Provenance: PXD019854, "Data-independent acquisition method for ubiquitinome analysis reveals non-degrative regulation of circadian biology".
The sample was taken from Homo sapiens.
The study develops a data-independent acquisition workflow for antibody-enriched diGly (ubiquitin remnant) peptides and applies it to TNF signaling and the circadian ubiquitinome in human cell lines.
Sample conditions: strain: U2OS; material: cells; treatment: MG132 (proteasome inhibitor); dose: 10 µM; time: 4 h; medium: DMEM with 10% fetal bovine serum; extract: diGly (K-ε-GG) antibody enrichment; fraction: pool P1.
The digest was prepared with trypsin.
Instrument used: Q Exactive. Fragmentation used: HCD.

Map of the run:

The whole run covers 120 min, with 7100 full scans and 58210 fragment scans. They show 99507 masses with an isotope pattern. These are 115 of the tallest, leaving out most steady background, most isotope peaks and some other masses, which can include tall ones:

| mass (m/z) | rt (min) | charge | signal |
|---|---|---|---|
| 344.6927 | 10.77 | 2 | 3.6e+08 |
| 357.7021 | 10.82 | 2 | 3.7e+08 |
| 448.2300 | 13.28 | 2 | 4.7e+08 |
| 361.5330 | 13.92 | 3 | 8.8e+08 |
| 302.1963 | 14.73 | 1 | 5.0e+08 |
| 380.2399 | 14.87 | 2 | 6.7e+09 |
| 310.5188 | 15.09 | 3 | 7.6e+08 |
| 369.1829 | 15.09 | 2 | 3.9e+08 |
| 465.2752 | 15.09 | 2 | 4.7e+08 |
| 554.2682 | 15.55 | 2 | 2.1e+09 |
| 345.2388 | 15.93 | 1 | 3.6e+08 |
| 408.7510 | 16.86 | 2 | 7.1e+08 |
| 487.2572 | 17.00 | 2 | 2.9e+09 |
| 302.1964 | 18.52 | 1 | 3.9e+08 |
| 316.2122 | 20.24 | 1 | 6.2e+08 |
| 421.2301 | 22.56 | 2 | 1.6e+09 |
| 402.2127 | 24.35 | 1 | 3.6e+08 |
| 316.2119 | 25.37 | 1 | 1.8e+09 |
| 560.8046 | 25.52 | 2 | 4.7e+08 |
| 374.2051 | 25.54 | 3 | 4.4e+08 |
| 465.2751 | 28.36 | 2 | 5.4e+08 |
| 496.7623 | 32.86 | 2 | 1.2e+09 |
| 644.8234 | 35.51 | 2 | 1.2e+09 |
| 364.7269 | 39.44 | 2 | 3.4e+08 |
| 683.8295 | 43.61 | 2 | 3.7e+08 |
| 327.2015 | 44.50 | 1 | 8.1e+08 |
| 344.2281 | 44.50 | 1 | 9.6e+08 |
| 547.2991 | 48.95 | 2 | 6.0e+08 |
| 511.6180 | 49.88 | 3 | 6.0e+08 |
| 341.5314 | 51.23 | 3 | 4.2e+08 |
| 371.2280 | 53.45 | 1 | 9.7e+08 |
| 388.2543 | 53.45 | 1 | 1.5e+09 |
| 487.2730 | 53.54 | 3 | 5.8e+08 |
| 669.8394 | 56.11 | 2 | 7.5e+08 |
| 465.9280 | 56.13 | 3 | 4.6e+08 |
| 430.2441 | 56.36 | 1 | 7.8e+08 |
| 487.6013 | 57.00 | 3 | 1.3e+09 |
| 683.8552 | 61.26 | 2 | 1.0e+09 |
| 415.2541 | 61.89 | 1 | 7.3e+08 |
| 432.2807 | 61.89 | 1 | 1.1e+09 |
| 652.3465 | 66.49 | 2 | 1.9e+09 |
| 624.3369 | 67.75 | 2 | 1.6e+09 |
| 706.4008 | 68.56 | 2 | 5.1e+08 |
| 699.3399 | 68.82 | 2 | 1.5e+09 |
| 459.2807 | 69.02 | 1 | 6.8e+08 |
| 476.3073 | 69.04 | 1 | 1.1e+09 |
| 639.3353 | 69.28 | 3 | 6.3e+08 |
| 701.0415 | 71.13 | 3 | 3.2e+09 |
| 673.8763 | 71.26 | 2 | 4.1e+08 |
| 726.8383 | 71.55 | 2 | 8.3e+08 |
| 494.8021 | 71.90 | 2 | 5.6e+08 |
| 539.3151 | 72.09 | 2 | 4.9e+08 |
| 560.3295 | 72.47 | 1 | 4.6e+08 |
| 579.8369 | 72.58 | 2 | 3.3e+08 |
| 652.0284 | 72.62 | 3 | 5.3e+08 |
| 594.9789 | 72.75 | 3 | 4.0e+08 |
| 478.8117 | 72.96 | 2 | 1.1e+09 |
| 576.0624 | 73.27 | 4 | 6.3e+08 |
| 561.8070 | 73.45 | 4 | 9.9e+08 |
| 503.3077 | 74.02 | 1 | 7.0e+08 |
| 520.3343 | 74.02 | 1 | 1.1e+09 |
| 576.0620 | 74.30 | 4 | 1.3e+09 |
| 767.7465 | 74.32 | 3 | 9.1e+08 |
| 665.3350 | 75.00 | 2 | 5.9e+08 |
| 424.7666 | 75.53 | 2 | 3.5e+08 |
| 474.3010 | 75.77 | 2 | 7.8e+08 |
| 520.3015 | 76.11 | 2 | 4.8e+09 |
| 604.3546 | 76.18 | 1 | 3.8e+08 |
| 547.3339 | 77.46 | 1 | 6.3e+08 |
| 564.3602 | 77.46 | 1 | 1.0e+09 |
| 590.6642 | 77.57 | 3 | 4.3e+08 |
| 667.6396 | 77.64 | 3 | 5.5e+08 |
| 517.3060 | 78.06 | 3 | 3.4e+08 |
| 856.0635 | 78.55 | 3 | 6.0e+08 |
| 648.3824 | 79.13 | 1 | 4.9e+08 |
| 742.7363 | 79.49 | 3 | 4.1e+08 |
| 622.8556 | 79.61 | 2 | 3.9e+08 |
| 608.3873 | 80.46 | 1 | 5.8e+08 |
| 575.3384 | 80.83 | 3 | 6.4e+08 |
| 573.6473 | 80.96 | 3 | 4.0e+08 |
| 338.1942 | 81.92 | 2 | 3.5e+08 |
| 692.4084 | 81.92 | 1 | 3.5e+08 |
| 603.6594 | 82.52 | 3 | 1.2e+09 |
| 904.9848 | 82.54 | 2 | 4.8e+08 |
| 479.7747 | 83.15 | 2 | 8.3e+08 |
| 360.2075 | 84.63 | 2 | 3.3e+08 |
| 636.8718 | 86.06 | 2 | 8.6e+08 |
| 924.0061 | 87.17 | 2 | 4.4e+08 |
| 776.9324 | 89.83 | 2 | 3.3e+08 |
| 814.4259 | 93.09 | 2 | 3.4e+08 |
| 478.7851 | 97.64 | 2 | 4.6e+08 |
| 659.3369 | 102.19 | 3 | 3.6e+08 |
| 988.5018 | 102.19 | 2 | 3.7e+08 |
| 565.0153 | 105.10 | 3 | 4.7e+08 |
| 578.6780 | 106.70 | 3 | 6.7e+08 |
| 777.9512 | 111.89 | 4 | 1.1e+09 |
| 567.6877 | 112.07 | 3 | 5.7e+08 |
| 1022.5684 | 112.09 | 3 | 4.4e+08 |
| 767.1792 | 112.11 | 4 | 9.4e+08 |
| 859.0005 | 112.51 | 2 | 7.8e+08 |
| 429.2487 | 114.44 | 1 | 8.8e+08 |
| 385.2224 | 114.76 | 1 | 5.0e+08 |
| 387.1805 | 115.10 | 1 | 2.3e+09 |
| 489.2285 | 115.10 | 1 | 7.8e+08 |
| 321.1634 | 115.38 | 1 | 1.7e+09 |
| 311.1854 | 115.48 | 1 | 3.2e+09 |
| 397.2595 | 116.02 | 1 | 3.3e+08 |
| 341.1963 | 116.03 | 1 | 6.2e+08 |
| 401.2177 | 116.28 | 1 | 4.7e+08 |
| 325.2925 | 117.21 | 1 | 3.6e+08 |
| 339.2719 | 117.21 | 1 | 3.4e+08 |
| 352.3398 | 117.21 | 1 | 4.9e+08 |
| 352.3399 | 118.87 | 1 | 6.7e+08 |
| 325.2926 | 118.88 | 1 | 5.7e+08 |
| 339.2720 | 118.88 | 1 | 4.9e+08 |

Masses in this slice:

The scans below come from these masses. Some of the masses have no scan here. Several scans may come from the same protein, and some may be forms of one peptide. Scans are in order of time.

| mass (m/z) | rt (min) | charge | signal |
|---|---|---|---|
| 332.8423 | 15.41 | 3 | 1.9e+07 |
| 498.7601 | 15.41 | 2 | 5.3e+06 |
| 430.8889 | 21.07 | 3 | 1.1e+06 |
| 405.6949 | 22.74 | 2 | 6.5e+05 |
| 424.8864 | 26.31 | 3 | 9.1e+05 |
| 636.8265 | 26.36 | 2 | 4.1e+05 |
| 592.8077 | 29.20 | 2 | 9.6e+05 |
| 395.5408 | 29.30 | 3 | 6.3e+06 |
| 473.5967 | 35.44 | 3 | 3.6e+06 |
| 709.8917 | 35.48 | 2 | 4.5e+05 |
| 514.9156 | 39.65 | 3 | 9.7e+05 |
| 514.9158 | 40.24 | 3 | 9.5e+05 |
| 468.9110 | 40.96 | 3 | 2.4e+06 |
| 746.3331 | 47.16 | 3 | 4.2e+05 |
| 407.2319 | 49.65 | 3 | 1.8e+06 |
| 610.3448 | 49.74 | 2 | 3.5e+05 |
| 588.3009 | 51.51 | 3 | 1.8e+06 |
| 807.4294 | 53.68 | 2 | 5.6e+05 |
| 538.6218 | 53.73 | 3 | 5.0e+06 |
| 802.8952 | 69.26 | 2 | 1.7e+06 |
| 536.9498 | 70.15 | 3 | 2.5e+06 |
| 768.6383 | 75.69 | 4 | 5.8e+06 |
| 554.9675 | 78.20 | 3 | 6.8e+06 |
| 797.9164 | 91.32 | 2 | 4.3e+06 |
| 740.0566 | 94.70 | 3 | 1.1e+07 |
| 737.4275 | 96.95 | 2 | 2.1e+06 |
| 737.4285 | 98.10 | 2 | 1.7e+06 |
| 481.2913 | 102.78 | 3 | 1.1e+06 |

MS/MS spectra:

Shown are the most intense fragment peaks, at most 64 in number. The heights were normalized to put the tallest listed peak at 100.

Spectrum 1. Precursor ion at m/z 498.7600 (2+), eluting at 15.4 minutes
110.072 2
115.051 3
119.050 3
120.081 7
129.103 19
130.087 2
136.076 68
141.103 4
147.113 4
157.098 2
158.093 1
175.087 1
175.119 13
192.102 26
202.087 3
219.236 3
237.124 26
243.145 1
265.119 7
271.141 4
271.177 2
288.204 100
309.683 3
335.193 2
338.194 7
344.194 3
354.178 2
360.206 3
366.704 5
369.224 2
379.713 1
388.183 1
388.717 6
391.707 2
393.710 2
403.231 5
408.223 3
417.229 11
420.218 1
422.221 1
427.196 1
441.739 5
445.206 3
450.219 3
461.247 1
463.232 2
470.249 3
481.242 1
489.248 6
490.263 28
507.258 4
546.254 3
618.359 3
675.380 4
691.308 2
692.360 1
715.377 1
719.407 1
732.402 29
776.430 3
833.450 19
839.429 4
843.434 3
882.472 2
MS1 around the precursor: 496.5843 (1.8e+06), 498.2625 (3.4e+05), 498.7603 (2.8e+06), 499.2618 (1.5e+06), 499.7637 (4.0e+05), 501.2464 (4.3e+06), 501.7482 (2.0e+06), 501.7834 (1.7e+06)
Fragment matches: 288.204 -> y2, 136.076 -> immonium Y, 732.402 -> y5, 490.263 -> y4, 237.124 -> a2, 833.450 -> y6, 175.119 -> y1, 417.229 -> y6²⁺, 265.119 -> b2, 489.248 -> b3-H2O, 366.704 -> y5²⁺, 403.231 -> y3, 507.258 -> b3, 408.223 -> y6-H2O²⁺, 445.206 -> K(gg)SD internal, 344.194 -> TK(gg) internal, 546.254 -> TK(gg)SD internal, 271.177 -> y2-NH3, 691.308 -> b5-H2O, 715.377 -> y5-NH3, 427.196 -> K(gg)SD-H2O internal, 158.093 -> y1-NH3
Best match: YTK(gg)SDLR
Confidence: secure, 99%
Next best: -
Source protein: Protein canopy homolog 3 (CNPY3, Q9BT09)

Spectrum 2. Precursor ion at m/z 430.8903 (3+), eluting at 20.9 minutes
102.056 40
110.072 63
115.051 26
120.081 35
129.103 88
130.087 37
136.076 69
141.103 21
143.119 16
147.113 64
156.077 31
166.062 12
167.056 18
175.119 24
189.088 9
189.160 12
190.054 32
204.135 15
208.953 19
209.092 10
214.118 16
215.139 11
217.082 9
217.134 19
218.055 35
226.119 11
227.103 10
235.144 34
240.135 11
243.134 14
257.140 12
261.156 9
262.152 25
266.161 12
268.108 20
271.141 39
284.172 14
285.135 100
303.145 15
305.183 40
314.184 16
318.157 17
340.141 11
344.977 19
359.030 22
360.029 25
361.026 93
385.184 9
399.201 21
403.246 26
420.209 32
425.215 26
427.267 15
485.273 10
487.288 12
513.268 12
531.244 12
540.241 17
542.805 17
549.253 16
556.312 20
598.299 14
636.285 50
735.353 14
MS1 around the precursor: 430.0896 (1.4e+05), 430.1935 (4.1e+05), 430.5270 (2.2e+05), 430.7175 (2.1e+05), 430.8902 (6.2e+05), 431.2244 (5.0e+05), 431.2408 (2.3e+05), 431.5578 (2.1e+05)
Fragment matches: 129.103 -> y1-H2O, 147.113 -> y1, 636.285 -> y6, 305.183 -> y3, 102.056 -> immonium E, 130.087 -> y1-NH3, 420.209 -> y4, 425.215 -> precursor-NH3³⁺, 556.312 -> b4, 314.184 -> b2, 549.253 -> y5, 427.267 -> b3, 735.353 -> y7, 531.244 -> y5-H2O, 485.273 -> K(gg)IE internal
Best match: AK(gg)IEVSEDGTK
Confidence: secure, 99%
Next best: -
Source protein: Glia-derived nexin (SERPINE2, P07093)

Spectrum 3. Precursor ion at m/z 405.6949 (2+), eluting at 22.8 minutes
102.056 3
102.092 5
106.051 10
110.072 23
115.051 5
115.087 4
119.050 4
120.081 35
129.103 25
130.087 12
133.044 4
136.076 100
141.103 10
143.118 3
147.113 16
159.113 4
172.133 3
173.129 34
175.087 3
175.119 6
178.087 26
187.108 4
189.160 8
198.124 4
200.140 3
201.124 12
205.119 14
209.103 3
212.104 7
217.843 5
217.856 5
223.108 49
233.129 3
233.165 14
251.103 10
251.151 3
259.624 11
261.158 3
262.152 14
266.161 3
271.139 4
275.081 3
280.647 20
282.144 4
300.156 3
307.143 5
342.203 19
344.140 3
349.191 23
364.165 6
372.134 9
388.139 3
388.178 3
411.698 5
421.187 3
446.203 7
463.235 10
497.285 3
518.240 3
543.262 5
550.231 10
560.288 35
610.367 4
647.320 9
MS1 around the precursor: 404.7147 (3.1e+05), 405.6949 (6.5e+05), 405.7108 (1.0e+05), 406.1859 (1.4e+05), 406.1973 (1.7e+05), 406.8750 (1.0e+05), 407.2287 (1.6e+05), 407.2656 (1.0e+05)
Fragment matches: 120.081 -> immonium F, 129.103 -> y1-H2O, 147.113 -> y1, 233.165 -> a2, 130.087 -> y1-NH3, 550.231 -> y5, 364.165 -> y3, 307.143 -> y2, 133.044 -> immonium C(cam), 261.158 -> b2
Best match: FIADGC(cam)K
Confidence: outside chance, 30%
Next best: -
Source protein: BAR/IMD domain-containing adapter protein 2-like 1 (BAIAP2L1, Q9UHR4), if the peptide is right

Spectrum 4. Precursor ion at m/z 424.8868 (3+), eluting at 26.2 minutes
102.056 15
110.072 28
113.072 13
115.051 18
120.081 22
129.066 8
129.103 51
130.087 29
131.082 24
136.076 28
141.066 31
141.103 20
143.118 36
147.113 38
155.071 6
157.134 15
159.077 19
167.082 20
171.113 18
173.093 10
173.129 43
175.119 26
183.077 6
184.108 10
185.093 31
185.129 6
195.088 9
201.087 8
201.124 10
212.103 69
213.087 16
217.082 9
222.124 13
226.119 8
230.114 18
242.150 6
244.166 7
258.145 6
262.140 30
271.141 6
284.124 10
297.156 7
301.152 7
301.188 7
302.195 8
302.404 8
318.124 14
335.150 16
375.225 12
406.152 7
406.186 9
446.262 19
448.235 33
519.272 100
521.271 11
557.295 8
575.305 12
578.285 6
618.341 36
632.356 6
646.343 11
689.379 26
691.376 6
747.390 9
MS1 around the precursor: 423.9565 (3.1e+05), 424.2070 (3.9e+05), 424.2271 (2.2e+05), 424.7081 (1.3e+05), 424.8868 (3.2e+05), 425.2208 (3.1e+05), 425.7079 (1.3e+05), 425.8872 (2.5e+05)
Fragment matches: 129.103 -> y1-H2O, 147.113 -> y1, 185.093 -> a2, 262.140 -> y2, 130.087 -> y1-NH3, 446.262 -> y4, 213.087 -> b2, 102.056 -> immonium E, 575.305 -> y5, 375.225 -> y3, 646.343 -> y6, 284.124 -> b3, 747.390 -> y7, 557.295 -> y5-H2O
Best match: DPAK(gg)TAEALDK
Confidence: secure, 99%
Next best: -
Source protein: Long-chain-fatty-acid--CoA ligase 1 (ACSL1, P33121)
Likely interfering peptide: GTAVAIC(cam)R/2 at m/z 424.23, with 159.077 -> b2, 175.119 -> y1, 230.114 -> b3, 335.150 -> y2, 448.235 -> y3, 519.272 -> y4, 618.341 -> y5, 689.379 -> y6

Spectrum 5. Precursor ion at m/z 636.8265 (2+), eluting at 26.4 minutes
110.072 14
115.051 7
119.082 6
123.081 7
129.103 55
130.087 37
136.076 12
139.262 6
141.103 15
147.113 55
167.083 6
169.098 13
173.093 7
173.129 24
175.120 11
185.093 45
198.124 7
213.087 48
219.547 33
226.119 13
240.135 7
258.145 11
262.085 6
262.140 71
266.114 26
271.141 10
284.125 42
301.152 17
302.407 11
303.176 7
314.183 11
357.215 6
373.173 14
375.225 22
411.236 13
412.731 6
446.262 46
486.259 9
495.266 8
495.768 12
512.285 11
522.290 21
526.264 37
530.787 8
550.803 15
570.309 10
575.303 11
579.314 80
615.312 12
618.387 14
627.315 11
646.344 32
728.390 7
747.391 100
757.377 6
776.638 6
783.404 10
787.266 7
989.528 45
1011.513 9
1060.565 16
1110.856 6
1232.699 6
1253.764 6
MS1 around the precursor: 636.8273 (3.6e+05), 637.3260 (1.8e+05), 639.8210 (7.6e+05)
Same neutral mass as scan 4, at another charge and at about the same time. Shared peaks include scan 4's b3, y1, y2, y3, y4, y5, y6 and y7.
Fragment matches: 747.391 -> y7, 579.314 -> y10²⁺, 262.140 -> y2, 129.103 -> y1-H2O, 147.113 -> y1, 213.087 -> b2, 446.262 -> y4, 185.093 -> a2, 989.528 -> y8, 284.125 -> b3, 130.087 -> y1-NH3, 526.264 -> b4, 646.344 -> y6, 266.114 -> b3-H2O, 375.225 -> y3, 1060.565 -> y9, 141.103 -> PA-CO internal, 373.173 -> TAEA internal, 411.236 -> PAK(gg) internal, 169.098 -> PA internal, 575.303 -> y5, 512.285 -> PAK(gg)T internal, 627.315 -> b5, 314.183 -> AK(gg) internal, 570.309 -> y10-H2O²⁺, 1011.513 -> b9, 486.259 -> y8-H2O²⁺, 495.266 -> y8²⁺, 530.787 -> y9²⁺, 173.093 -> TA internal, 357.215 -> y3-H2O
Best match: DPAK(gg)TAEALDK
Confidence: secure, 99%
Next best: -
Source protein: Long-chain-fatty-acid--CoA ligase 1 (ACSL1, P33121)

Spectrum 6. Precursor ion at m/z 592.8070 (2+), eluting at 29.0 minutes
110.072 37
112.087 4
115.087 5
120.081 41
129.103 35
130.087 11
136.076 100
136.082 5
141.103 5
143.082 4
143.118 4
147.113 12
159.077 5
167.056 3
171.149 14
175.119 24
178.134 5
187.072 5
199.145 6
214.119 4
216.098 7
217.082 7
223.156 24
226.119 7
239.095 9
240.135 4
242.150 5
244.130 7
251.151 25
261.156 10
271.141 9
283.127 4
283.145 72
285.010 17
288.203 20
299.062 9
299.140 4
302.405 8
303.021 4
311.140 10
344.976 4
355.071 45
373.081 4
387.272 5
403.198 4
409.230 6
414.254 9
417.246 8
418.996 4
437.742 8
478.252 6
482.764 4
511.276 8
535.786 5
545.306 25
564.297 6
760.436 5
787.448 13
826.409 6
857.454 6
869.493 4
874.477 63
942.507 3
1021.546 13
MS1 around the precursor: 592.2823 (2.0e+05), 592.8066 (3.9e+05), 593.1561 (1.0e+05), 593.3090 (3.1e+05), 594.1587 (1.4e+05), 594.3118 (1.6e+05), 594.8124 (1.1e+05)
Fragment matches: 136.076 -> immonium Y, 283.145 -> a2, 874.477 -> y6, 120.081 -> immonium F, 545.306 -> y4, 175.119 -> y1, 288.203 -> y2, 787.448 -> y5, 1021.546 -> y7, 311.140 -> b2, 437.742 -> y6²⁺, 417.246 -> y3, 511.276 -> y7²⁺, 857.454 -> y6-NH3, 112.087 -> immonium R-NH3
Best match: YFSK(gg)QELR
Confidence: secure, 99%
Next best: -
Source protein: DNA excision repair protein ERCC-6-like (ERCC6L, Q2NKX8)

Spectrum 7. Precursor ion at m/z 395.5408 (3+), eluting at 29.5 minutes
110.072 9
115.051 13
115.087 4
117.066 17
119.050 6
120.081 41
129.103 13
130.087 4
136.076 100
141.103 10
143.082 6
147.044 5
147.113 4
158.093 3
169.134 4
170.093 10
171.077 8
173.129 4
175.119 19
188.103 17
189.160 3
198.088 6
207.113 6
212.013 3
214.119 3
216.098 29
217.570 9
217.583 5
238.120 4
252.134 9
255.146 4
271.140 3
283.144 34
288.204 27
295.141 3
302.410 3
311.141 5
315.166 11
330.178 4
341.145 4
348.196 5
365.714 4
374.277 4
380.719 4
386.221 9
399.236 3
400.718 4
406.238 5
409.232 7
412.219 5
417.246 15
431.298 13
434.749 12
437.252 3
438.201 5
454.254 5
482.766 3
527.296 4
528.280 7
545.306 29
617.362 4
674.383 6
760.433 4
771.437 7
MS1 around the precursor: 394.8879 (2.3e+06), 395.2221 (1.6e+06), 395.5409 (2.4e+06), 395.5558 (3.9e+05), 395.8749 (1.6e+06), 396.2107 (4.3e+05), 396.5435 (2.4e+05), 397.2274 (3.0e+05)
Same neutral mass as scan 6, in a different charge state. The peaks in common include scan 6's b2, y1, y2, y3 and y4.
Fragment matches: 136.076 -> immonium Y, 120.081 -> immonium F, 283.144 -> a2, 545.306 -> y4, 288.204 -> y2, 175.119 -> y1, 417.246 -> y3, 528.280 -> y4-NH3, 311.141 -> b2, 527.296 -> y4-H2O, 330.178 -> SK(gg) internal, 399.236 -> y3-H2O, 158.093 -> y1-NH3
Best match: YFSK(gg)QELR
Confidence: secure, 99%
Next best: -
Source protein: DNA excision repair protein ERCC-6-like (ERCC6L, Q2NKX8)

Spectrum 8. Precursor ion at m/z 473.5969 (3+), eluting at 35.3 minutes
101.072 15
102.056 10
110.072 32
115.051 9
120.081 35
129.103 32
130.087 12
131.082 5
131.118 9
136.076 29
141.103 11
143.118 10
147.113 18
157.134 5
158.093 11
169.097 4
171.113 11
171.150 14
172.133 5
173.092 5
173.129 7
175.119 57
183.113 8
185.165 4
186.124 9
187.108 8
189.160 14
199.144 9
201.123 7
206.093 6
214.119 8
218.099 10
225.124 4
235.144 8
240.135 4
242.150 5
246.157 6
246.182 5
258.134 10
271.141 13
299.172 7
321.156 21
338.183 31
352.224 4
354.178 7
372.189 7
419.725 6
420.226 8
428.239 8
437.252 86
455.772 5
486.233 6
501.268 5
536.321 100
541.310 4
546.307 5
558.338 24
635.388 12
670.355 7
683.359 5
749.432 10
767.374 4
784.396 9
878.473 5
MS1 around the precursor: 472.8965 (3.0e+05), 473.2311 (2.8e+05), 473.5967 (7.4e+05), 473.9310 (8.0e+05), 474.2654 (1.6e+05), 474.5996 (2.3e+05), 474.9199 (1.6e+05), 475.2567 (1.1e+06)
Fragment matches: 536.321 -> y4, 437.252 -> y3, 175.119 -> y1, 338.183 -> y2, 136.076 -> immonium Y, 321.156 -> y2-NH3, 101.072 -> immonium Q, 171.150 -> VV-CO internal, 635.388 -> y5, 171.113 -> b2, 158.093 -> y1-NH3, 749.432 -> y6, 143.118 -> a2, 102.056 -> immonium E, 784.396 -> b6, 199.144 -> VV internal, 186.124 -> NV-CO internal, 420.226 -> y3-NH3, 214.119 -> NV internal, 372.189 -> K(gg)E internal, 354.178 -> K(gg)E-H2O internal, 670.355 -> b5, 299.172 -> b3, 486.233 -> K(gg)EN internal, 878.473 -> y7, 541.310 -> b4, 767.374 -> b6-NH3
Best match: IGQK(gg)ENVVVYR
Confidence: secure, 99%
Next best: -
Source protein: DNA excision repair protein ERCC-6-like (ERCC6L, Q2NKX8)

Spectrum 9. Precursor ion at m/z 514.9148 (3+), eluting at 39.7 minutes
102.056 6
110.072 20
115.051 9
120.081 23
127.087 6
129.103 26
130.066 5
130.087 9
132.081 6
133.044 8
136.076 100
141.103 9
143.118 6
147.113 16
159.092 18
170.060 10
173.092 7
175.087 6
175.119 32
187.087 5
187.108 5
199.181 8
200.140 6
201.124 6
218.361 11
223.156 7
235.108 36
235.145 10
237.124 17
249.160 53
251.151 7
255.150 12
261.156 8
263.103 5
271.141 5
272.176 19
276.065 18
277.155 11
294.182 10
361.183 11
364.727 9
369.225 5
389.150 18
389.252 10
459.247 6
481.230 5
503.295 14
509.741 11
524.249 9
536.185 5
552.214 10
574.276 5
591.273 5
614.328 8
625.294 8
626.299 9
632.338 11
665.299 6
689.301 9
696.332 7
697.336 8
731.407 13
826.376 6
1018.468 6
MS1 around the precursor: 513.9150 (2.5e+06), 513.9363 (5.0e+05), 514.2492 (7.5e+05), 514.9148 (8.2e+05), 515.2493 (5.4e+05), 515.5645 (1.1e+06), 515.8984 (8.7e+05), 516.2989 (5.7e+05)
Fragment matches: 136.076 -> immonium Y, 249.160 -> a2, 129.103 -> y1-H2O, 389.150 -> IC(cam)D internal, 147.113 -> y1, 503.295 -> y3, 731.407 -> y5, 277.155 -> b2, 632.338 -> y4, 552.214 -> b4, 389.252 -> y2, 130.087 -> y1-NH3, 614.328 -> y4-H2O, 133.044 -> immonium C(cam), 102.056 -> immonium E, 665.299 -> b5, 536.185 -> C(cam)DLM(ox) internal
Best match: YIC(cam)DLM(ox)VENK(gg)K
Confidence: secure, 99%
Next best: -
Source protein: Phosphatidylinositol-3,5-bisphosphate 3-phosphatase MTMR14 (MTMR14, Q8NCE2)

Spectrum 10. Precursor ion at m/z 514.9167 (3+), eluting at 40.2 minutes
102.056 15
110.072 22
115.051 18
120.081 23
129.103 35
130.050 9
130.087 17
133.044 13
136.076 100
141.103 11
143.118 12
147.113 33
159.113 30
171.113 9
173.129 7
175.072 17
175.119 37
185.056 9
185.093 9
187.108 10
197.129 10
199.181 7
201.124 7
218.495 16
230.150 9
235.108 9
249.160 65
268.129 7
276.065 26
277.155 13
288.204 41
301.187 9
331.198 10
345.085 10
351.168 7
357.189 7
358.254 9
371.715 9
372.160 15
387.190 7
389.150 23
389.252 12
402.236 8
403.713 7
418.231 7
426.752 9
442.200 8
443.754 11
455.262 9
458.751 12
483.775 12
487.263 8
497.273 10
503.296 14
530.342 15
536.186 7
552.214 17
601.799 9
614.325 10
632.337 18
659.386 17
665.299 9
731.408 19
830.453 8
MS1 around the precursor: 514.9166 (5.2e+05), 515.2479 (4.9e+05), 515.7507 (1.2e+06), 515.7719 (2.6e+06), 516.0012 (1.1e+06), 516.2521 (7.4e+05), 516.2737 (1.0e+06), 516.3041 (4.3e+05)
The same precursor as scan 9. Shared peaks include that scan's b2, b4, b5, y1, y2, y3, y4 and y5.
Fragment matches: 136.076 -> immonium Y, 249.160 -> a2, 129.103 -> y1-H2O, 147.113 -> y1, 389.150 -> IC(cam)D internal, 731.408 -> y5, 632.337 -> y4, 130.087 -> y1-NH3, 552.214 -> b4, 102.056 -> immonium E, 503.296 -> y3, 277.155 -> b2, 133.044 -> immonium C(cam), 389.252 -> y2, 614.325 -> y4-H2O, 665.299 -> b5, 487.263 -> y7-H2O²⁺, 536.186 -> C(cam)DLM(ox) internal
Best match: YIC(cam)DLM(ox)VENK(gg)K
Confidence: secure, 99%
Next best: -
Source protein: Phosphatidylinositol-3,5-bisphosphate 3-phosphatase MTMR14 (MTMR14, Q8NCE2)

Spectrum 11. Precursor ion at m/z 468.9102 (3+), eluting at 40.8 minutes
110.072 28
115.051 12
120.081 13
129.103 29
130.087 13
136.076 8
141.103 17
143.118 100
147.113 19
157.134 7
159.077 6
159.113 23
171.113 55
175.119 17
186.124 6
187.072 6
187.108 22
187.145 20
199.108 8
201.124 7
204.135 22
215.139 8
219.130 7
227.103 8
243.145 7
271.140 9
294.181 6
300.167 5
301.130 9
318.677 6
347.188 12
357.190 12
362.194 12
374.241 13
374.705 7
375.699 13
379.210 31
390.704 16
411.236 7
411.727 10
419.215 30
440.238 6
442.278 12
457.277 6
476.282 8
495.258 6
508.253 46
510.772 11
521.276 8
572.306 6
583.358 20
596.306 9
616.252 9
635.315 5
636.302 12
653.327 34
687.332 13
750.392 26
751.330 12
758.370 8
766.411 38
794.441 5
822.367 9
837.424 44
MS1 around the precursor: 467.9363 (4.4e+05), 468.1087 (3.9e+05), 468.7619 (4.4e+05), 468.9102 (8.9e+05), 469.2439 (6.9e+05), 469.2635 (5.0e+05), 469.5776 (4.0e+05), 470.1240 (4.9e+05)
Fragment matches: 129.103 -> y1-H2O, 159.113 -> y3²⁺, 204.135 -> y2, 187.108 -> y2-NH3, 583.358 -> b5, 147.113 -> y1, 130.087 -> y1-NH3, 687.332 -> y7-CH4SO, 374.241 -> y4, 751.330 -> y7, 636.302 -> y6, 357.190 -> b3, 822.367 -> y8, 758.370 -> y8-CH4SO, 521.276 -> y5, 572.306 -> y6-CH4SO, 457.277 -> y5-CH4SO, 186.124 -> y2-H2O, 300.167 -> b2
Best match: K(gg)GGILADDM(ox)GLGK
Confidence: secure, 99%
Next best: -
Source protein: DNA excision repair protein ERCC-6-like (ERCC6L, Q2NKX8)

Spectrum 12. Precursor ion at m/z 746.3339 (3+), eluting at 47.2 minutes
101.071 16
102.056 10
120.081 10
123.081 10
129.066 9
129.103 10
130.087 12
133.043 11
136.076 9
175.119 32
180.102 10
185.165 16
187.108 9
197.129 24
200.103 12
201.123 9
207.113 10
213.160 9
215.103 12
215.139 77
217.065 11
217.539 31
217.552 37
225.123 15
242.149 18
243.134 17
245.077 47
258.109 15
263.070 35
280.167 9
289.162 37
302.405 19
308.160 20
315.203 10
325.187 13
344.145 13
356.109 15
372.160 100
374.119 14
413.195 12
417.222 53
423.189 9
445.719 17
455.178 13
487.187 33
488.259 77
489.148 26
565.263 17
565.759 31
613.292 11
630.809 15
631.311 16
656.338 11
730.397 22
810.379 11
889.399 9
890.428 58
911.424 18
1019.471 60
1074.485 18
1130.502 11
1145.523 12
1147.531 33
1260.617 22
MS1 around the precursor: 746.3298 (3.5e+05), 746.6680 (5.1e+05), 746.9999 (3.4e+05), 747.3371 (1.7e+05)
Fragment matches: 372.160 -> b3-H2O, 488.259 -> y4, 215.139 -> a2, 1019.471 -> y7, 890.428 -> y6, 417.222 -> y3, 245.077 -> DE internal, 289.162 -> y2, 263.070 -> M(ox)D internal, 487.187 -> b4-H2O, 1147.531 -> y8, 175.119 -> y1, 565.759 -> y8-NH3²⁺, 489.148 -> DEED internal, 1260.617 -> y9, 730.397 -> y5, 242.149 -> LQ internal, 565.263 -> y8-H2O²⁺, 243.134 -> b2, 445.719 -> y6²⁺, 631.311 -> y9²⁺ isotope, 185.165 -> VL-CO internal, 101.071 -> immonium Q, 225.123 -> b2-H2O, 630.809 -> y9²⁺, 258.109 -> QE internal, 356.109 -> DEE-H2O internal, 374.119 -> DEE internal, 344.145 -> EDV internal, 215.103 -> DV internal, 200.103 -> AQ internal, 133.043 -> immonium C(cam), 1130.502 -> y8-NH3, 102.056 -> a1, 213.160 -> VL internal, 187.108 -> DV-CO internal
Best match: ELM(ox)DEEDVLQEC(cam)K(gg)AQNR
Confidence: secure, 99%
Next best: -
Source protein: Serine/threonine-protein phosphatase 6 regulatory subunit 3 (PPP6R3, Q5H9R7)

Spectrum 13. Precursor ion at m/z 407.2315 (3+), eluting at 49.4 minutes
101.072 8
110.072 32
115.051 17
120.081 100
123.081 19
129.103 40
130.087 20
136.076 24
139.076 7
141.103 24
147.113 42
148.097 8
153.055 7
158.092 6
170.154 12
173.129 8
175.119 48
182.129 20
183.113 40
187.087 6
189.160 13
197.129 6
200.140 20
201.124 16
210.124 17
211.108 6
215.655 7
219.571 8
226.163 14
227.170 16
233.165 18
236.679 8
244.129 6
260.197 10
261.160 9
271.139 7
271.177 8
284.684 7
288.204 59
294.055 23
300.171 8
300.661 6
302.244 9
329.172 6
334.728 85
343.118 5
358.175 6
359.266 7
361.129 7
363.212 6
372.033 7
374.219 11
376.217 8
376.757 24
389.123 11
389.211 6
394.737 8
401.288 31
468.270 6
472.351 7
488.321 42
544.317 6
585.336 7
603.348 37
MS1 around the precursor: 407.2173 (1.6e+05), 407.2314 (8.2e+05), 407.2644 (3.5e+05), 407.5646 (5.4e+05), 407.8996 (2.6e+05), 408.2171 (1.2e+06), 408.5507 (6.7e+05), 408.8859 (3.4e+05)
Fragment matches: 120.081 -> immonium F, 288.204 -> y2, 175.119 -> y1, 488.321 -> y4, 603.348 -> y5, 401.288 -> y3, 200.140 -> a2, 210.124 -> b2-H2O, 101.072 -> a1, 271.177 -> y2-NH3, 300.171 -> b4-H2O²⁺, 585.336 -> y5-H2O, 358.175 -> b3-NH3, 158.092 -> y1-NH3, 211.108 -> b2-NH3, 300.661 -> b4-NH3²⁺
Best match: QVFK(gg)DSLIR
Confidence: secure, 99%
Next best: -
Source protein: DNA excision repair protein ERCC-6-like (ERCC6L, Q2NKX8)

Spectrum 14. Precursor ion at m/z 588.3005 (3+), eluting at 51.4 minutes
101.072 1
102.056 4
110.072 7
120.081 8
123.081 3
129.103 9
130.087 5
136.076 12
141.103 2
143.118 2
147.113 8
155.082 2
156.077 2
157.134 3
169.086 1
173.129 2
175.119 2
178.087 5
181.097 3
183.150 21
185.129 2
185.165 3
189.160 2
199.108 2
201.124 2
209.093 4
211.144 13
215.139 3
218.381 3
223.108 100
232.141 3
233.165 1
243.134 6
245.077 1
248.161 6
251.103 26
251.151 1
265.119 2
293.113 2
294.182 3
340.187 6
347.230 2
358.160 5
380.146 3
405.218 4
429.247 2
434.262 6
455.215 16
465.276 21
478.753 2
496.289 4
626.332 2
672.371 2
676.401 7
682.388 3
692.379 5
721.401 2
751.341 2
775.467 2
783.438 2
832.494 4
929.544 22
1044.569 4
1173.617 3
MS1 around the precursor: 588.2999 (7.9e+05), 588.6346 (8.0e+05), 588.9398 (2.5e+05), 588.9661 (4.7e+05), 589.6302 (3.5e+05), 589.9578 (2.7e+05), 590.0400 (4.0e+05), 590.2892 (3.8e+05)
Fragment matches: 223.108 -> a2, 251.103 -> b2, 929.544 -> y8, 183.150 -> PL-CO internal, 465.276 -> y8²⁺, 455.215 -> PLED internal, 211.144 -> PL internal, 136.076 -> immonium Y, 129.103 -> y1-H2O, 147.113 -> y1, 676.401 -> y5, 243.134 -> LE internal, 340.187 -> EPL internal, 434.262 -> y4, 248.161 -> y2, 358.160 -> LED internal, 692.379 -> y12²⁺, 130.087 -> y1-NH3, 102.056 -> immonium E, 496.289 -> PGVK(gg) internal, 832.494 -> y7, 1044.569 -> y9, 380.146 -> b3, 1173.617 -> y10, 215.139 -> LE-CO internal, 682.388 -> PGVK(gg)SV internal, 293.113 -> YE internal, 173.129 -> VT-CO internal, 155.082 -> PG internal, 201.124 -> VT internal, 265.119 -> YE-CO internal, 347.230 -> y3, 429.247 -> VK(gg)S internal, 775.467 -> y6, 245.077 -> ED internal
Best match: SYEPLEDPGVK(gg)SVTK
Confidence: secure, 99%
Next best: -
Source protein: Transaldolase (TALDO1, P37837)

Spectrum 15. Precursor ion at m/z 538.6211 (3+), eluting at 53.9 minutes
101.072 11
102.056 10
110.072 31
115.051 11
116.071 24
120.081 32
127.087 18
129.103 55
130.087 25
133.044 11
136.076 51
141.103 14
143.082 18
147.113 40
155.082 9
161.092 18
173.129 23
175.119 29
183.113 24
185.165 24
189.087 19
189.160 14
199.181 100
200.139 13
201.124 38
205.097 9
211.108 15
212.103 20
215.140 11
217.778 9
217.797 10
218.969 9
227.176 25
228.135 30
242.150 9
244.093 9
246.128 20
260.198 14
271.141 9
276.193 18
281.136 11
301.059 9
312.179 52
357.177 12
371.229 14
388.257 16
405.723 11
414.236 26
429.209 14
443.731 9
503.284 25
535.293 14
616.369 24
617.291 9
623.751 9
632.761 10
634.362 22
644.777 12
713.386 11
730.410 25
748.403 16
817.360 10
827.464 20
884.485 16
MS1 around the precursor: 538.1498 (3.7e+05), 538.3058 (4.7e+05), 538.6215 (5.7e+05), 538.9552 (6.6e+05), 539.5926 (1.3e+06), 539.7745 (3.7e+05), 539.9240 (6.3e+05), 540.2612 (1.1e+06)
Fragment matches: 129.103 -> y1-H2O, 147.113 -> y1, 414.236 -> y7²⁺, 503.284 -> y4, 130.087 -> y1-NH3, 730.410 -> y6, 616.369 -> y5, 827.464 -> y7, 189.087 -> b2, 161.092 -> a2, 884.485 -> y8, 388.257 -> y3, 429.209 -> K(gg)AD internal, 371.229 -> y3-NH3, 260.198 -> y2, 357.177 -> b6-NH3²⁺, 713.386 -> y12²⁺, 405.723 -> y7-NH3²⁺, 101.072 -> immonium Q, 617.291 -> b5
Best match: STK(gg)ADIGPNLDQLK
Confidence: secure, 99%
Next best: -
Source protein: DNA excision repair protein ERCC-6-like (ERCC6L, Q2NKX8)

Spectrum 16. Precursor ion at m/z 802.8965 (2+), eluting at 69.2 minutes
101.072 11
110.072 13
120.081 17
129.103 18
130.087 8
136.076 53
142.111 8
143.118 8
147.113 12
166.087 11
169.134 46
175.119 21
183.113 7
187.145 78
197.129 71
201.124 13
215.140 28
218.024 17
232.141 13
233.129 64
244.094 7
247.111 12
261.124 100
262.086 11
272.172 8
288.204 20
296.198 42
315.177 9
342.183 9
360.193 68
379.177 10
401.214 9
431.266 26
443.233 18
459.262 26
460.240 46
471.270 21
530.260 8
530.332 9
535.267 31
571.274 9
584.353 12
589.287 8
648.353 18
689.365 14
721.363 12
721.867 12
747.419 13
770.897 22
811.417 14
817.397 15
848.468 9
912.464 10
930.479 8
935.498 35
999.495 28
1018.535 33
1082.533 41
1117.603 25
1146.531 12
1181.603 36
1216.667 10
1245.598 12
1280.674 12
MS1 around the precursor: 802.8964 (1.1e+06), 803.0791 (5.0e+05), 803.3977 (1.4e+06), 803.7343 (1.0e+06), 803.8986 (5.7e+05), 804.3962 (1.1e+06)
Fragment matches: 261.124 -> b2, 360.193 -> b3, 233.129 -> a2, 136.076 -> immonium Y, 296.198 -> PVV internal, 1082.533 -> y10-CH4SO, 1181.603 -> y11-CH4SO, 935.498 -> y9-CH4SO, 535.267 -> y5, 999.495 -> y9, 431.266 -> a4, 459.262 -> b4, 770.897 -> precursor-CH4SO²⁺, 471.270 -> y5-CH4SO, 175.119 -> y1, 443.233 -> PVVM(ox) internal, 648.353 -> y6, 811.417 -> y7, 689.365 -> y13-CH4SO²⁺, 747.419 -> y7-CH4SO, 232.141 -> y2, 584.353 -> y6-CH4SO, 721.867 -> y13²⁺ isotope, 1245.598 -> y11, 721.363 -> y13²⁺, 1280.674 -> y12-CH4SO, 1146.531 -> y10, 912.464 -> y8, 379.177 -> y3, 848.468 -> y8-CH4SO, 342.183 -> b3-H2O, 315.177 -> y3-CH4SO
Best match: YPVVM(ox)STYLGVM(ox)GR
Confidence: secure, 99%
Next best: -
Source protein: Importin-11 (IPO11, Q9UI26)

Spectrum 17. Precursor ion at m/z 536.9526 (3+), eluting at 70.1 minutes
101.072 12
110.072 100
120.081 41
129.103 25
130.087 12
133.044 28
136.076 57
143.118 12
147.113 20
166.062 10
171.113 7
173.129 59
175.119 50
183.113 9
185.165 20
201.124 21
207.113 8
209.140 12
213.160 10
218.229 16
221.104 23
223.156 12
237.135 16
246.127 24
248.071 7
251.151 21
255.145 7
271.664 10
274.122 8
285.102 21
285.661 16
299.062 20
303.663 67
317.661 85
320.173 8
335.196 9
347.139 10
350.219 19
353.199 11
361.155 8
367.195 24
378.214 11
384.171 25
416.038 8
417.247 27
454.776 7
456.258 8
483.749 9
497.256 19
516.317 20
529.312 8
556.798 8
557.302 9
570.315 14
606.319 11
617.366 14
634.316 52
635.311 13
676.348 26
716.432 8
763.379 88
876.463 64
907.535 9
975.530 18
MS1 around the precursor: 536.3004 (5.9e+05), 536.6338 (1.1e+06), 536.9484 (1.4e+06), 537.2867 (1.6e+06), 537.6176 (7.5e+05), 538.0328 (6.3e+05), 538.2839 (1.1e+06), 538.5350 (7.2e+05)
Fragment matches: 110.072 -> immonium H, 763.379 -> y6, 317.661 -> b5²⁺, 876.463 -> y7, 173.129 -> LS-CO internal, 634.316 -> b5, 175.119 -> y1, 133.044 -> immonium C(cam), 417.247 -> y3, 676.348 -> y5, 384.171 -> b3, 367.195 -> b6²⁺, 221.104 -> b2-CH4SO, 251.151 -> LH internal, 285.102 -> b2, 201.124 -> LS internal, 516.317 -> y4, 185.165 -> VL-CO internal, 350.219 -> HVL internal, 497.256 -> b4, 975.530 -> y8, 237.135 -> HV internal, 570.315 -> b5-CH4SO, 209.140 -> HV-CO internal, 223.156 -> LH-CO internal, 606.319 -> a5, 347.139 -> SC(cam)V internal, 213.160 -> VL internal, 557.302 -> y9²⁺ isotope, 183.113 -> LS-H2O internal, 320.173 -> b3-CH4SO, 361.155 -> LSC(cam) internal, 556.798 -> y9²⁺, 248.071 -> SC(cam) internal
Best match: M(ox)HVLHVLSC(cam)VIER
Confidence: secure, 99%
Next best: -
Source protein: Importin-11 (IPO11, Q9UI26)

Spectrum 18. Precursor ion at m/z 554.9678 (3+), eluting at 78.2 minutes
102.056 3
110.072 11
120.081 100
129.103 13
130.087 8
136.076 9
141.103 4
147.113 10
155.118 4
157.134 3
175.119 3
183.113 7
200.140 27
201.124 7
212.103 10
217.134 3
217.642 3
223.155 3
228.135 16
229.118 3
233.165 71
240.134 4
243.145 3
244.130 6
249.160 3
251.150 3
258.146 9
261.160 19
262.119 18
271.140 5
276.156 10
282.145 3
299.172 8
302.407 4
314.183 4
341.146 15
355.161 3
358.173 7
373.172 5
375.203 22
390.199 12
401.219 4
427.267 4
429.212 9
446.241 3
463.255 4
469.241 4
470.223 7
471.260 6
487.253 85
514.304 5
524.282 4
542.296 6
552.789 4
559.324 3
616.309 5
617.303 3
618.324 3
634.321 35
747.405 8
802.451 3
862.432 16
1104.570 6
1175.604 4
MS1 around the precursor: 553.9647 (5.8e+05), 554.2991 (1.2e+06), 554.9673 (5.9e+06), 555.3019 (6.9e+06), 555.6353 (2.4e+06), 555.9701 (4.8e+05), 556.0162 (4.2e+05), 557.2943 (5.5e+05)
Fragment matches: 120.081 -> immonium F, 487.253 -> y4, 233.165 -> a2, 634.321 -> y5, 200.140 -> NL-CO internal, 375.203 -> b3, 261.160 -> b2, 262.119 -> FN internal, 228.135 -> NL internal, 862.432 -> y7, 341.146 -> PNE internal, 129.103 -> y1-H2O, 390.199 -> y3, 212.103 -> PN internal, 147.113 -> y1, 276.156 -> y2, 258.146 -> y2-H2O, 429.212 -> AK(gg)D internal, 130.087 -> y1-NH3, 299.172 -> NLA internal, 747.405 -> y6, 358.173 -> b3-NH3, 201.124 -> DI-CO internal, 470.223 -> y4-NH3, 542.296 -> b5-NH3, 244.130 -> y4²⁺, 471.260 -> b4-NH3, 1104.570 -> y8, 373.172 -> y3-NH3, 616.309 -> y5-H2O, 552.789 -> y8²⁺, 1175.604 -> y9, 314.183 -> AK(gg) internal, 427.267 -> LAK(gg) internal, 469.241 -> y4-H2O, 446.241 -> FNLA internal, 102.056 -> immonium E, 618.324 -> K(gg)DIF internal, 559.324 -> b5, 229.118 -> DI internal
Best match: LFNLAK(gg)DIFPNEK
Confidence: secure, 99%
Next best: -
Source protein: DNA excision repair protein ERCC-6-like (ERCC6L, Q2NKX8)

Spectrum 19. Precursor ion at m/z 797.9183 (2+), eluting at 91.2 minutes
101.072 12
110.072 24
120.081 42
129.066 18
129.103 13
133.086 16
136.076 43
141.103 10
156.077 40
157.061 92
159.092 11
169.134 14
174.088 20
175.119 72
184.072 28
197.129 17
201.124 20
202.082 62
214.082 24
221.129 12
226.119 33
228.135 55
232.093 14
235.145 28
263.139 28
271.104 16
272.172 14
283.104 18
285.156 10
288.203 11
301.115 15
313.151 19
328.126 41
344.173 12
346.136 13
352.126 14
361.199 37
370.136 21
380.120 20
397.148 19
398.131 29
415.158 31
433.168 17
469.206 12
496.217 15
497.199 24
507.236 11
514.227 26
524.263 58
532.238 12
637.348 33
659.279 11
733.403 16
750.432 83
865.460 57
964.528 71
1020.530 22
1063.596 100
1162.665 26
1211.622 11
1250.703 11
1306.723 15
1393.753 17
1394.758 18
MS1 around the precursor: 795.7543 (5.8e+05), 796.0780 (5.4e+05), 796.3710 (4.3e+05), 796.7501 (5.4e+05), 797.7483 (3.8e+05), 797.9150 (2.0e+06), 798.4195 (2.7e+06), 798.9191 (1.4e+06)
Fragment matches: 1063.596 -> y8, 750.432 -> y5, 175.119 -> y1, 964.528 -> y7, 202.082 -> b2, 524.263 -> y3, 865.460 -> y6, 136.076 -> immonium Y, 328.126 -> b4-H2O, 361.199 -> y2, 637.348 -> y4, 415.158 -> b5-H2O, 184.072 -> b2-H2O, 1162.665 -> y9, 514.227 -> b6-H2O, 214.082 -> SSG-H2O internal, 174.088 -> a2, 1394.758 -> y12 isotope, 433.168 -> b5, 1393.753 -> y12, 733.403 -> y5-NH3, 271.104 -> b3-H2O, 1306.723 -> y11, 232.093 -> SSG internal, 346.136 -> b4, 532.238 -> b6, 344.173 -> y2-NH3, 507.236 -> y3-NH3, 159.092 -> immonium W
Best match: (cam)-GSSGSVVVDLLYWR
Confidence: favoured, 70%
Next best: -
Source protein: Isoform B of Reticulon-4 (RTN4, Q9NQC3-2), if the peptide is right

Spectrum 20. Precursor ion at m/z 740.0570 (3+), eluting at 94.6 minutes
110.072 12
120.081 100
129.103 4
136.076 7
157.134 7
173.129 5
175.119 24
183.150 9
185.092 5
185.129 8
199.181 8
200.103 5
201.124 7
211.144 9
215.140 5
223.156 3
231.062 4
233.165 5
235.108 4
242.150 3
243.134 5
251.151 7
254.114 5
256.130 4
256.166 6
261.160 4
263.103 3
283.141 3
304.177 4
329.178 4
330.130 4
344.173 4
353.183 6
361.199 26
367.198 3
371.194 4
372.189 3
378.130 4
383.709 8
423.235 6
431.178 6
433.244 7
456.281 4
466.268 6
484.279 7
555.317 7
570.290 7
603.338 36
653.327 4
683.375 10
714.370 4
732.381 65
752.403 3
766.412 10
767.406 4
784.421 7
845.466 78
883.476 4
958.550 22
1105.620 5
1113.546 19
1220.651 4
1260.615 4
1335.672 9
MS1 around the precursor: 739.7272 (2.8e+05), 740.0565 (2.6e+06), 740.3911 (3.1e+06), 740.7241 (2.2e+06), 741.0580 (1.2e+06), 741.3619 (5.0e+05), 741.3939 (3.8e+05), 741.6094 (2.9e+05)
Fragment matches: 120.081 -> immonium F, 845.466 -> y5, 732.381 -> y4, 603.338 -> y3, 361.199 -> y2, 175.119 -> y1, 958.550 -> y6, 1113.546 -> b11, 683.375 -> b7, 766.412 -> b8-H2O, 1335.672 -> y9, 211.144 -> b2, 183.150 -> a2, 570.290 -> PSSVAQ internal, 484.279 -> b5, 784.421 -> b8, 201.124 -> TV internal, 555.317 -> b6, 423.235 -> y5²⁺, 466.268 -> b5-H2O, 431.178 -> TVDD internal, 233.165 -> FL-CO internal, 173.129 -> TV-CO internal, 1105.620 -> y7, 243.134 -> LE internal, 185.092 -> PS internal, 215.140 -> LE-CO internal, 200.103 -> AQ internal, 231.062 -> DD internal, 714.370 -> y4-H2O, 235.108 -> DF-CO internal, 371.194 -> PSSV internal, 456.281 -> a5, 330.130 -> VDD internal, 378.130 -> DDF internal, 1260.615 -> b12, 1220.651 -> y8, 261.160 -> FL internal, 344.173 -> y2-NH3, 367.198 -> b4-H2O, 372.189 -> EK(gg) internal, 263.103 -> DF internal
Best match: LPSSVAQTVDDFLLEK(gg)WR
Confidence: secure, 99%
Next best: -
Source protein: Centrosomal protein of 164 kDa (CEP164, Q9UPV0)

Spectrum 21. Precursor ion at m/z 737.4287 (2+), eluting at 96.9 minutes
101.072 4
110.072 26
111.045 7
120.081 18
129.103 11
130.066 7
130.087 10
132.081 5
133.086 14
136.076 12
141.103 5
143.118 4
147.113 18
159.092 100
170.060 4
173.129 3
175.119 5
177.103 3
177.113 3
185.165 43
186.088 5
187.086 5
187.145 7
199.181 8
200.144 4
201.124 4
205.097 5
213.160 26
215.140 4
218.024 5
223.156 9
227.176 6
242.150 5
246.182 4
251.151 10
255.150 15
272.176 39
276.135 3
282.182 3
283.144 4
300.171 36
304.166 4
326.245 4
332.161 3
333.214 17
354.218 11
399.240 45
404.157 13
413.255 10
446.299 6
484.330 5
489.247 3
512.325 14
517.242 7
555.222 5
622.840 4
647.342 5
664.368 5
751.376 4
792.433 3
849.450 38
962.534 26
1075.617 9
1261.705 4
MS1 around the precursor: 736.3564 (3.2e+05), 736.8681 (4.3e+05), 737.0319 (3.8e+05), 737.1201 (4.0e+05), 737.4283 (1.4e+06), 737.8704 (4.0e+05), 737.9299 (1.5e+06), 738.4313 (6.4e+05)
Fragment matches: 159.092 -> immonium W, 399.240 -> b3, 185.165 -> a2, 272.176 -> IW-CO internal, 849.450 -> y7, 300.171 -> IW internal, 213.160 -> b2, 962.534 -> y8, 147.113 -> y1, 333.214 -> y3, 512.325 -> b4, 404.157 -> GQW(diox) internal, 129.103 -> y1-H2O, 130.087 -> y1-NH3, 413.255 -> IWL internal, 1075.617 -> y9, 199.181 -> LI-CO internal, 517.242 -> IGQW(diox) internal, 446.299 -> y4, 227.176 -> LI internal, 664.368 -> y5, 647.342 -> y5-NH3, 186.088 -> GQ internal, 484.330 -> a4, 1261.705 -> y10, 201.124 -> IS internal, 101.072 -> immonium Q, 246.182 -> y2, 304.166 -> W(diox)I-CO internal, 622.840 -> y10-NH3²⁺, 792.433 -> y6, 173.129 -> IS-CO internal, 332.161 -> W(diox)I internal
Best match: VIWLIGQW(diox)ISVK
Confidence: probable, 90%
Next best: -
Source protein: Importin-11 (IPO11, Q9UI26)

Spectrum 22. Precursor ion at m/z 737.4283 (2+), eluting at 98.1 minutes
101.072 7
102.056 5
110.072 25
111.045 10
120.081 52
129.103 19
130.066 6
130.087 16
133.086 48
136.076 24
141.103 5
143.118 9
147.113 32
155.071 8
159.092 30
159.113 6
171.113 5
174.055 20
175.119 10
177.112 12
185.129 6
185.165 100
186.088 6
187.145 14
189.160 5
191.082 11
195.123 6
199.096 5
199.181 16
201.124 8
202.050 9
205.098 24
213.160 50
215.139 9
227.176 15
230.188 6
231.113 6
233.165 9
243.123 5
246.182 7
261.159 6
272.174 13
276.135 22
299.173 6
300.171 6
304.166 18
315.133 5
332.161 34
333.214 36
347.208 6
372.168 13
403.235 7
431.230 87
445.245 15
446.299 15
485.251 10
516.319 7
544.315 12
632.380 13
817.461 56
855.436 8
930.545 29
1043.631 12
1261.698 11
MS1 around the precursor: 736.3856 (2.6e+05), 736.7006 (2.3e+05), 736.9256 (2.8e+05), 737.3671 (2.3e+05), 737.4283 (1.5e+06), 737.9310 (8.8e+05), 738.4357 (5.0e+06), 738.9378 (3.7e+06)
The same precursor as scan 21. A modification may sit on another residue here, which would move the fragments between the two sites. The peaks in common include that scan's b2, y1, y2, y3, y4 and y10.
Fragment matches: 185.165 -> a2, 431.230 -> b3, 817.461 -> y7, 213.160 -> b2, 333.214 -> y3, 332.161 -> IW(diox) internal, 147.113 -> y1, 159.092 -> immonium W, 930.545 -> y8, 129.103 -> y1-H2O, 304.166 -> IW(diox)-CO internal, 130.087 -> y1-NH3, 199.181 -> LI-CO internal, 227.176 -> LI internal, 445.245 -> IW(diox)L internal, 446.299 -> y4, 372.168 -> GQW internal, 632.380 -> y5, 544.315 -> b4, 1043.631 -> y9, 1261.698 -> y10, 485.251 -> IGQW internal, 143.118 -> IG-CO internal, 201.124 -> IS internal, 101.072 -> immonium Q, 403.235 -> a3, 246.182 -> y2, 516.319 -> a4, 186.088 -> GQ internal, 299.173 -> IGQ internal, 300.171 -> WI internal, 171.113 -> IG internal
Best match: VIW(diox)LIGQWISVK
Confidence: probable, 90%
Next best: -
Source protein: Importin-11 (IPO11, Q9UI26)

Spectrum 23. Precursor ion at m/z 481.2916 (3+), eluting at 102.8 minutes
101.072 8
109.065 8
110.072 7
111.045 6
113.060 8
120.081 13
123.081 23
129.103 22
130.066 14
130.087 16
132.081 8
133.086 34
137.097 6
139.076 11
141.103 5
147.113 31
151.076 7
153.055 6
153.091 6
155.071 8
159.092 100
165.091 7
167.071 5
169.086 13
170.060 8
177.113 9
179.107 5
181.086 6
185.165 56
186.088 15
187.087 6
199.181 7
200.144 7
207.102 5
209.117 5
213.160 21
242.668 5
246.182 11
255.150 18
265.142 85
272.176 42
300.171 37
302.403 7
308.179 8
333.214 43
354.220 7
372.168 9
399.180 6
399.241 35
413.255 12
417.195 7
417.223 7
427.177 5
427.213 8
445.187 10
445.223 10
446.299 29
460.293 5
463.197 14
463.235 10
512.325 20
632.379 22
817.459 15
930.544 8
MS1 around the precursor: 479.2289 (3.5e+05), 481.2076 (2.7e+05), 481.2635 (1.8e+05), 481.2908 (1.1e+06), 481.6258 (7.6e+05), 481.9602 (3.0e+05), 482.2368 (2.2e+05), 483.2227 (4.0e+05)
Against scan 22, the neutral mass is about 31.99 Da lighter. Recurring here: scan 22's b2, y1, y2, y3, y4, y5, y7 and y8. Shifted by that mass: that scan's b3 to 399.241, b4 to 512.325.
Fragment matches: 159.092 -> immonium W, 185.165 -> a2, 333.214 -> y3, 272.176 -> IW-CO internal, 300.171 -> IW internal, 399.241 -> b3, 147.113 -> y1, 446.299 -> y4, 632.379 -> y5, 129.103 -> y1-H2O, 213.160 -> b2, 512.325 -> b4, 130.087 -> y1-NH3, 817.459 -> y7, 186.088 -> GQ internal, 413.255 -> IWL internal, 246.182 -> y2, 372.168 -> GQW internal, 930.544 -> y8, 308.179 -> y5-NH3²⁺, 101.072 -> immonium Q
Best match: VIWLIGQWISVK
Confidence: secure, 99%
Next best: -
Source protein: Importin-11 (IPO11, Q9UI26)

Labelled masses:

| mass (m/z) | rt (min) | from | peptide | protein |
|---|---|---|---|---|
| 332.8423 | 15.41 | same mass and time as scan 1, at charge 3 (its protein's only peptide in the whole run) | YTK(gg)SDLR | CNPY3 (rests on one peptide) |
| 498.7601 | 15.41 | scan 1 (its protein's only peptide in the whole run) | YTK(gg)SDLR | CNPY3 (rests on one peptide) |
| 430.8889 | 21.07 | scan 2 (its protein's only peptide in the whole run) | AK(gg)IEVSEDGTK | SERPINE2 (rests on one peptide) |
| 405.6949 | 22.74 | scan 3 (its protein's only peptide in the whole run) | FIADGC(cam)K (only a guess) | BAIAP2L1, if the peptide is right (rests on one peptide) |
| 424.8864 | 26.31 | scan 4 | DPAK(gg)TAEALDK | ACSL1 |
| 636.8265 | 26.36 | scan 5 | DPAK(gg)TAEALDK | ACSL1 |
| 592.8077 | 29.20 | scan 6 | YFSK(gg)QELR | ERCC6L |
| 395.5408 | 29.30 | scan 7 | YFSK(gg)QELR | ERCC6L |
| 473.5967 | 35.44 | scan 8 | IGQK(gg)ENVVVYR | ERCC6L |
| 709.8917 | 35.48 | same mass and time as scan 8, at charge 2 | IGQK(gg)ENVVVYR | ERCC6L |
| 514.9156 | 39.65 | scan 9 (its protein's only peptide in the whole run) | YIC(cam)DLM(ox)VENK(gg)K | MTMR14 (rests on one peptide) |
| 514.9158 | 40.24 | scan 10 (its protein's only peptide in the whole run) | YIC(cam)DLM(ox)VENK(gg)K | MTMR14 (rests on one peptide) |
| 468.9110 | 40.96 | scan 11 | K(gg)GGILADDM(ox)GLGK | ERCC6L |
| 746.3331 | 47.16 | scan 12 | ELM(ox)DEEDVLQEC(cam)K(gg)AQNR | PPP6R3 |
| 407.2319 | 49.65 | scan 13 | QVFK(gg)DSLIR | ERCC6L |
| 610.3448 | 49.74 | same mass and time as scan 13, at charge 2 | QVFK(gg)DSLIR | ERCC6L |
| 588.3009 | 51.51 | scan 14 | SYEPLEDPGVK(gg)SVTK | TALDO1 |
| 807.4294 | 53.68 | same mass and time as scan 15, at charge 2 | STK(gg)ADIGPNLDQLK | ERCC6L |
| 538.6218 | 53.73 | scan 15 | STK(gg)ADIGPNLDQLK | ERCC6L |
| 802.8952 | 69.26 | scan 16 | YPVVM(ox)STYLGVM(ox)GR | IPO11 |
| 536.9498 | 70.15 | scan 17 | M(ox)HVLHVLSC(cam)VIER | IPO11 |
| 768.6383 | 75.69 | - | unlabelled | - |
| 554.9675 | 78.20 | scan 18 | LFNLAK(gg)DIFPNEK | ERCC6L |
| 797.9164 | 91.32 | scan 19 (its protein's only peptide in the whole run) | (cam)-GSSGSVVVDLLYWR (uncertain) | RTN4, if the peptide is right (rests on one peptide) |
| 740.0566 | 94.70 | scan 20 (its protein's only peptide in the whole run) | LPSSVAQTVDDFLLEK(gg)WR | CEP164 (rests on one peptide) |
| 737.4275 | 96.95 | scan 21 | VIWLIGQW(diox)ISVK | IPO11 |
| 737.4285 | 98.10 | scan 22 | VIW(diox)LIGQWISVK | IPO11 |
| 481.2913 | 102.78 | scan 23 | VIWLIGQWISVK | IPO11 |

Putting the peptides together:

- Scans 6, 7, 8, 11, 13, 15 and 18: 6 peptides of DNA excision repair protein ERCC-6-like (ERCC6L, Q2NKX8). These scans cover residues 43-55, 116-128, 573-583, 598-606, 618-625 and 872-885 of its 1250 residues.
- Scans 16, 17, 21, 22 and 23: 3 peptides of Importin-11 (IPO11, Q9UI26). These scans cover residues 496-507, 578-590 and 784-797 of its 975 residues.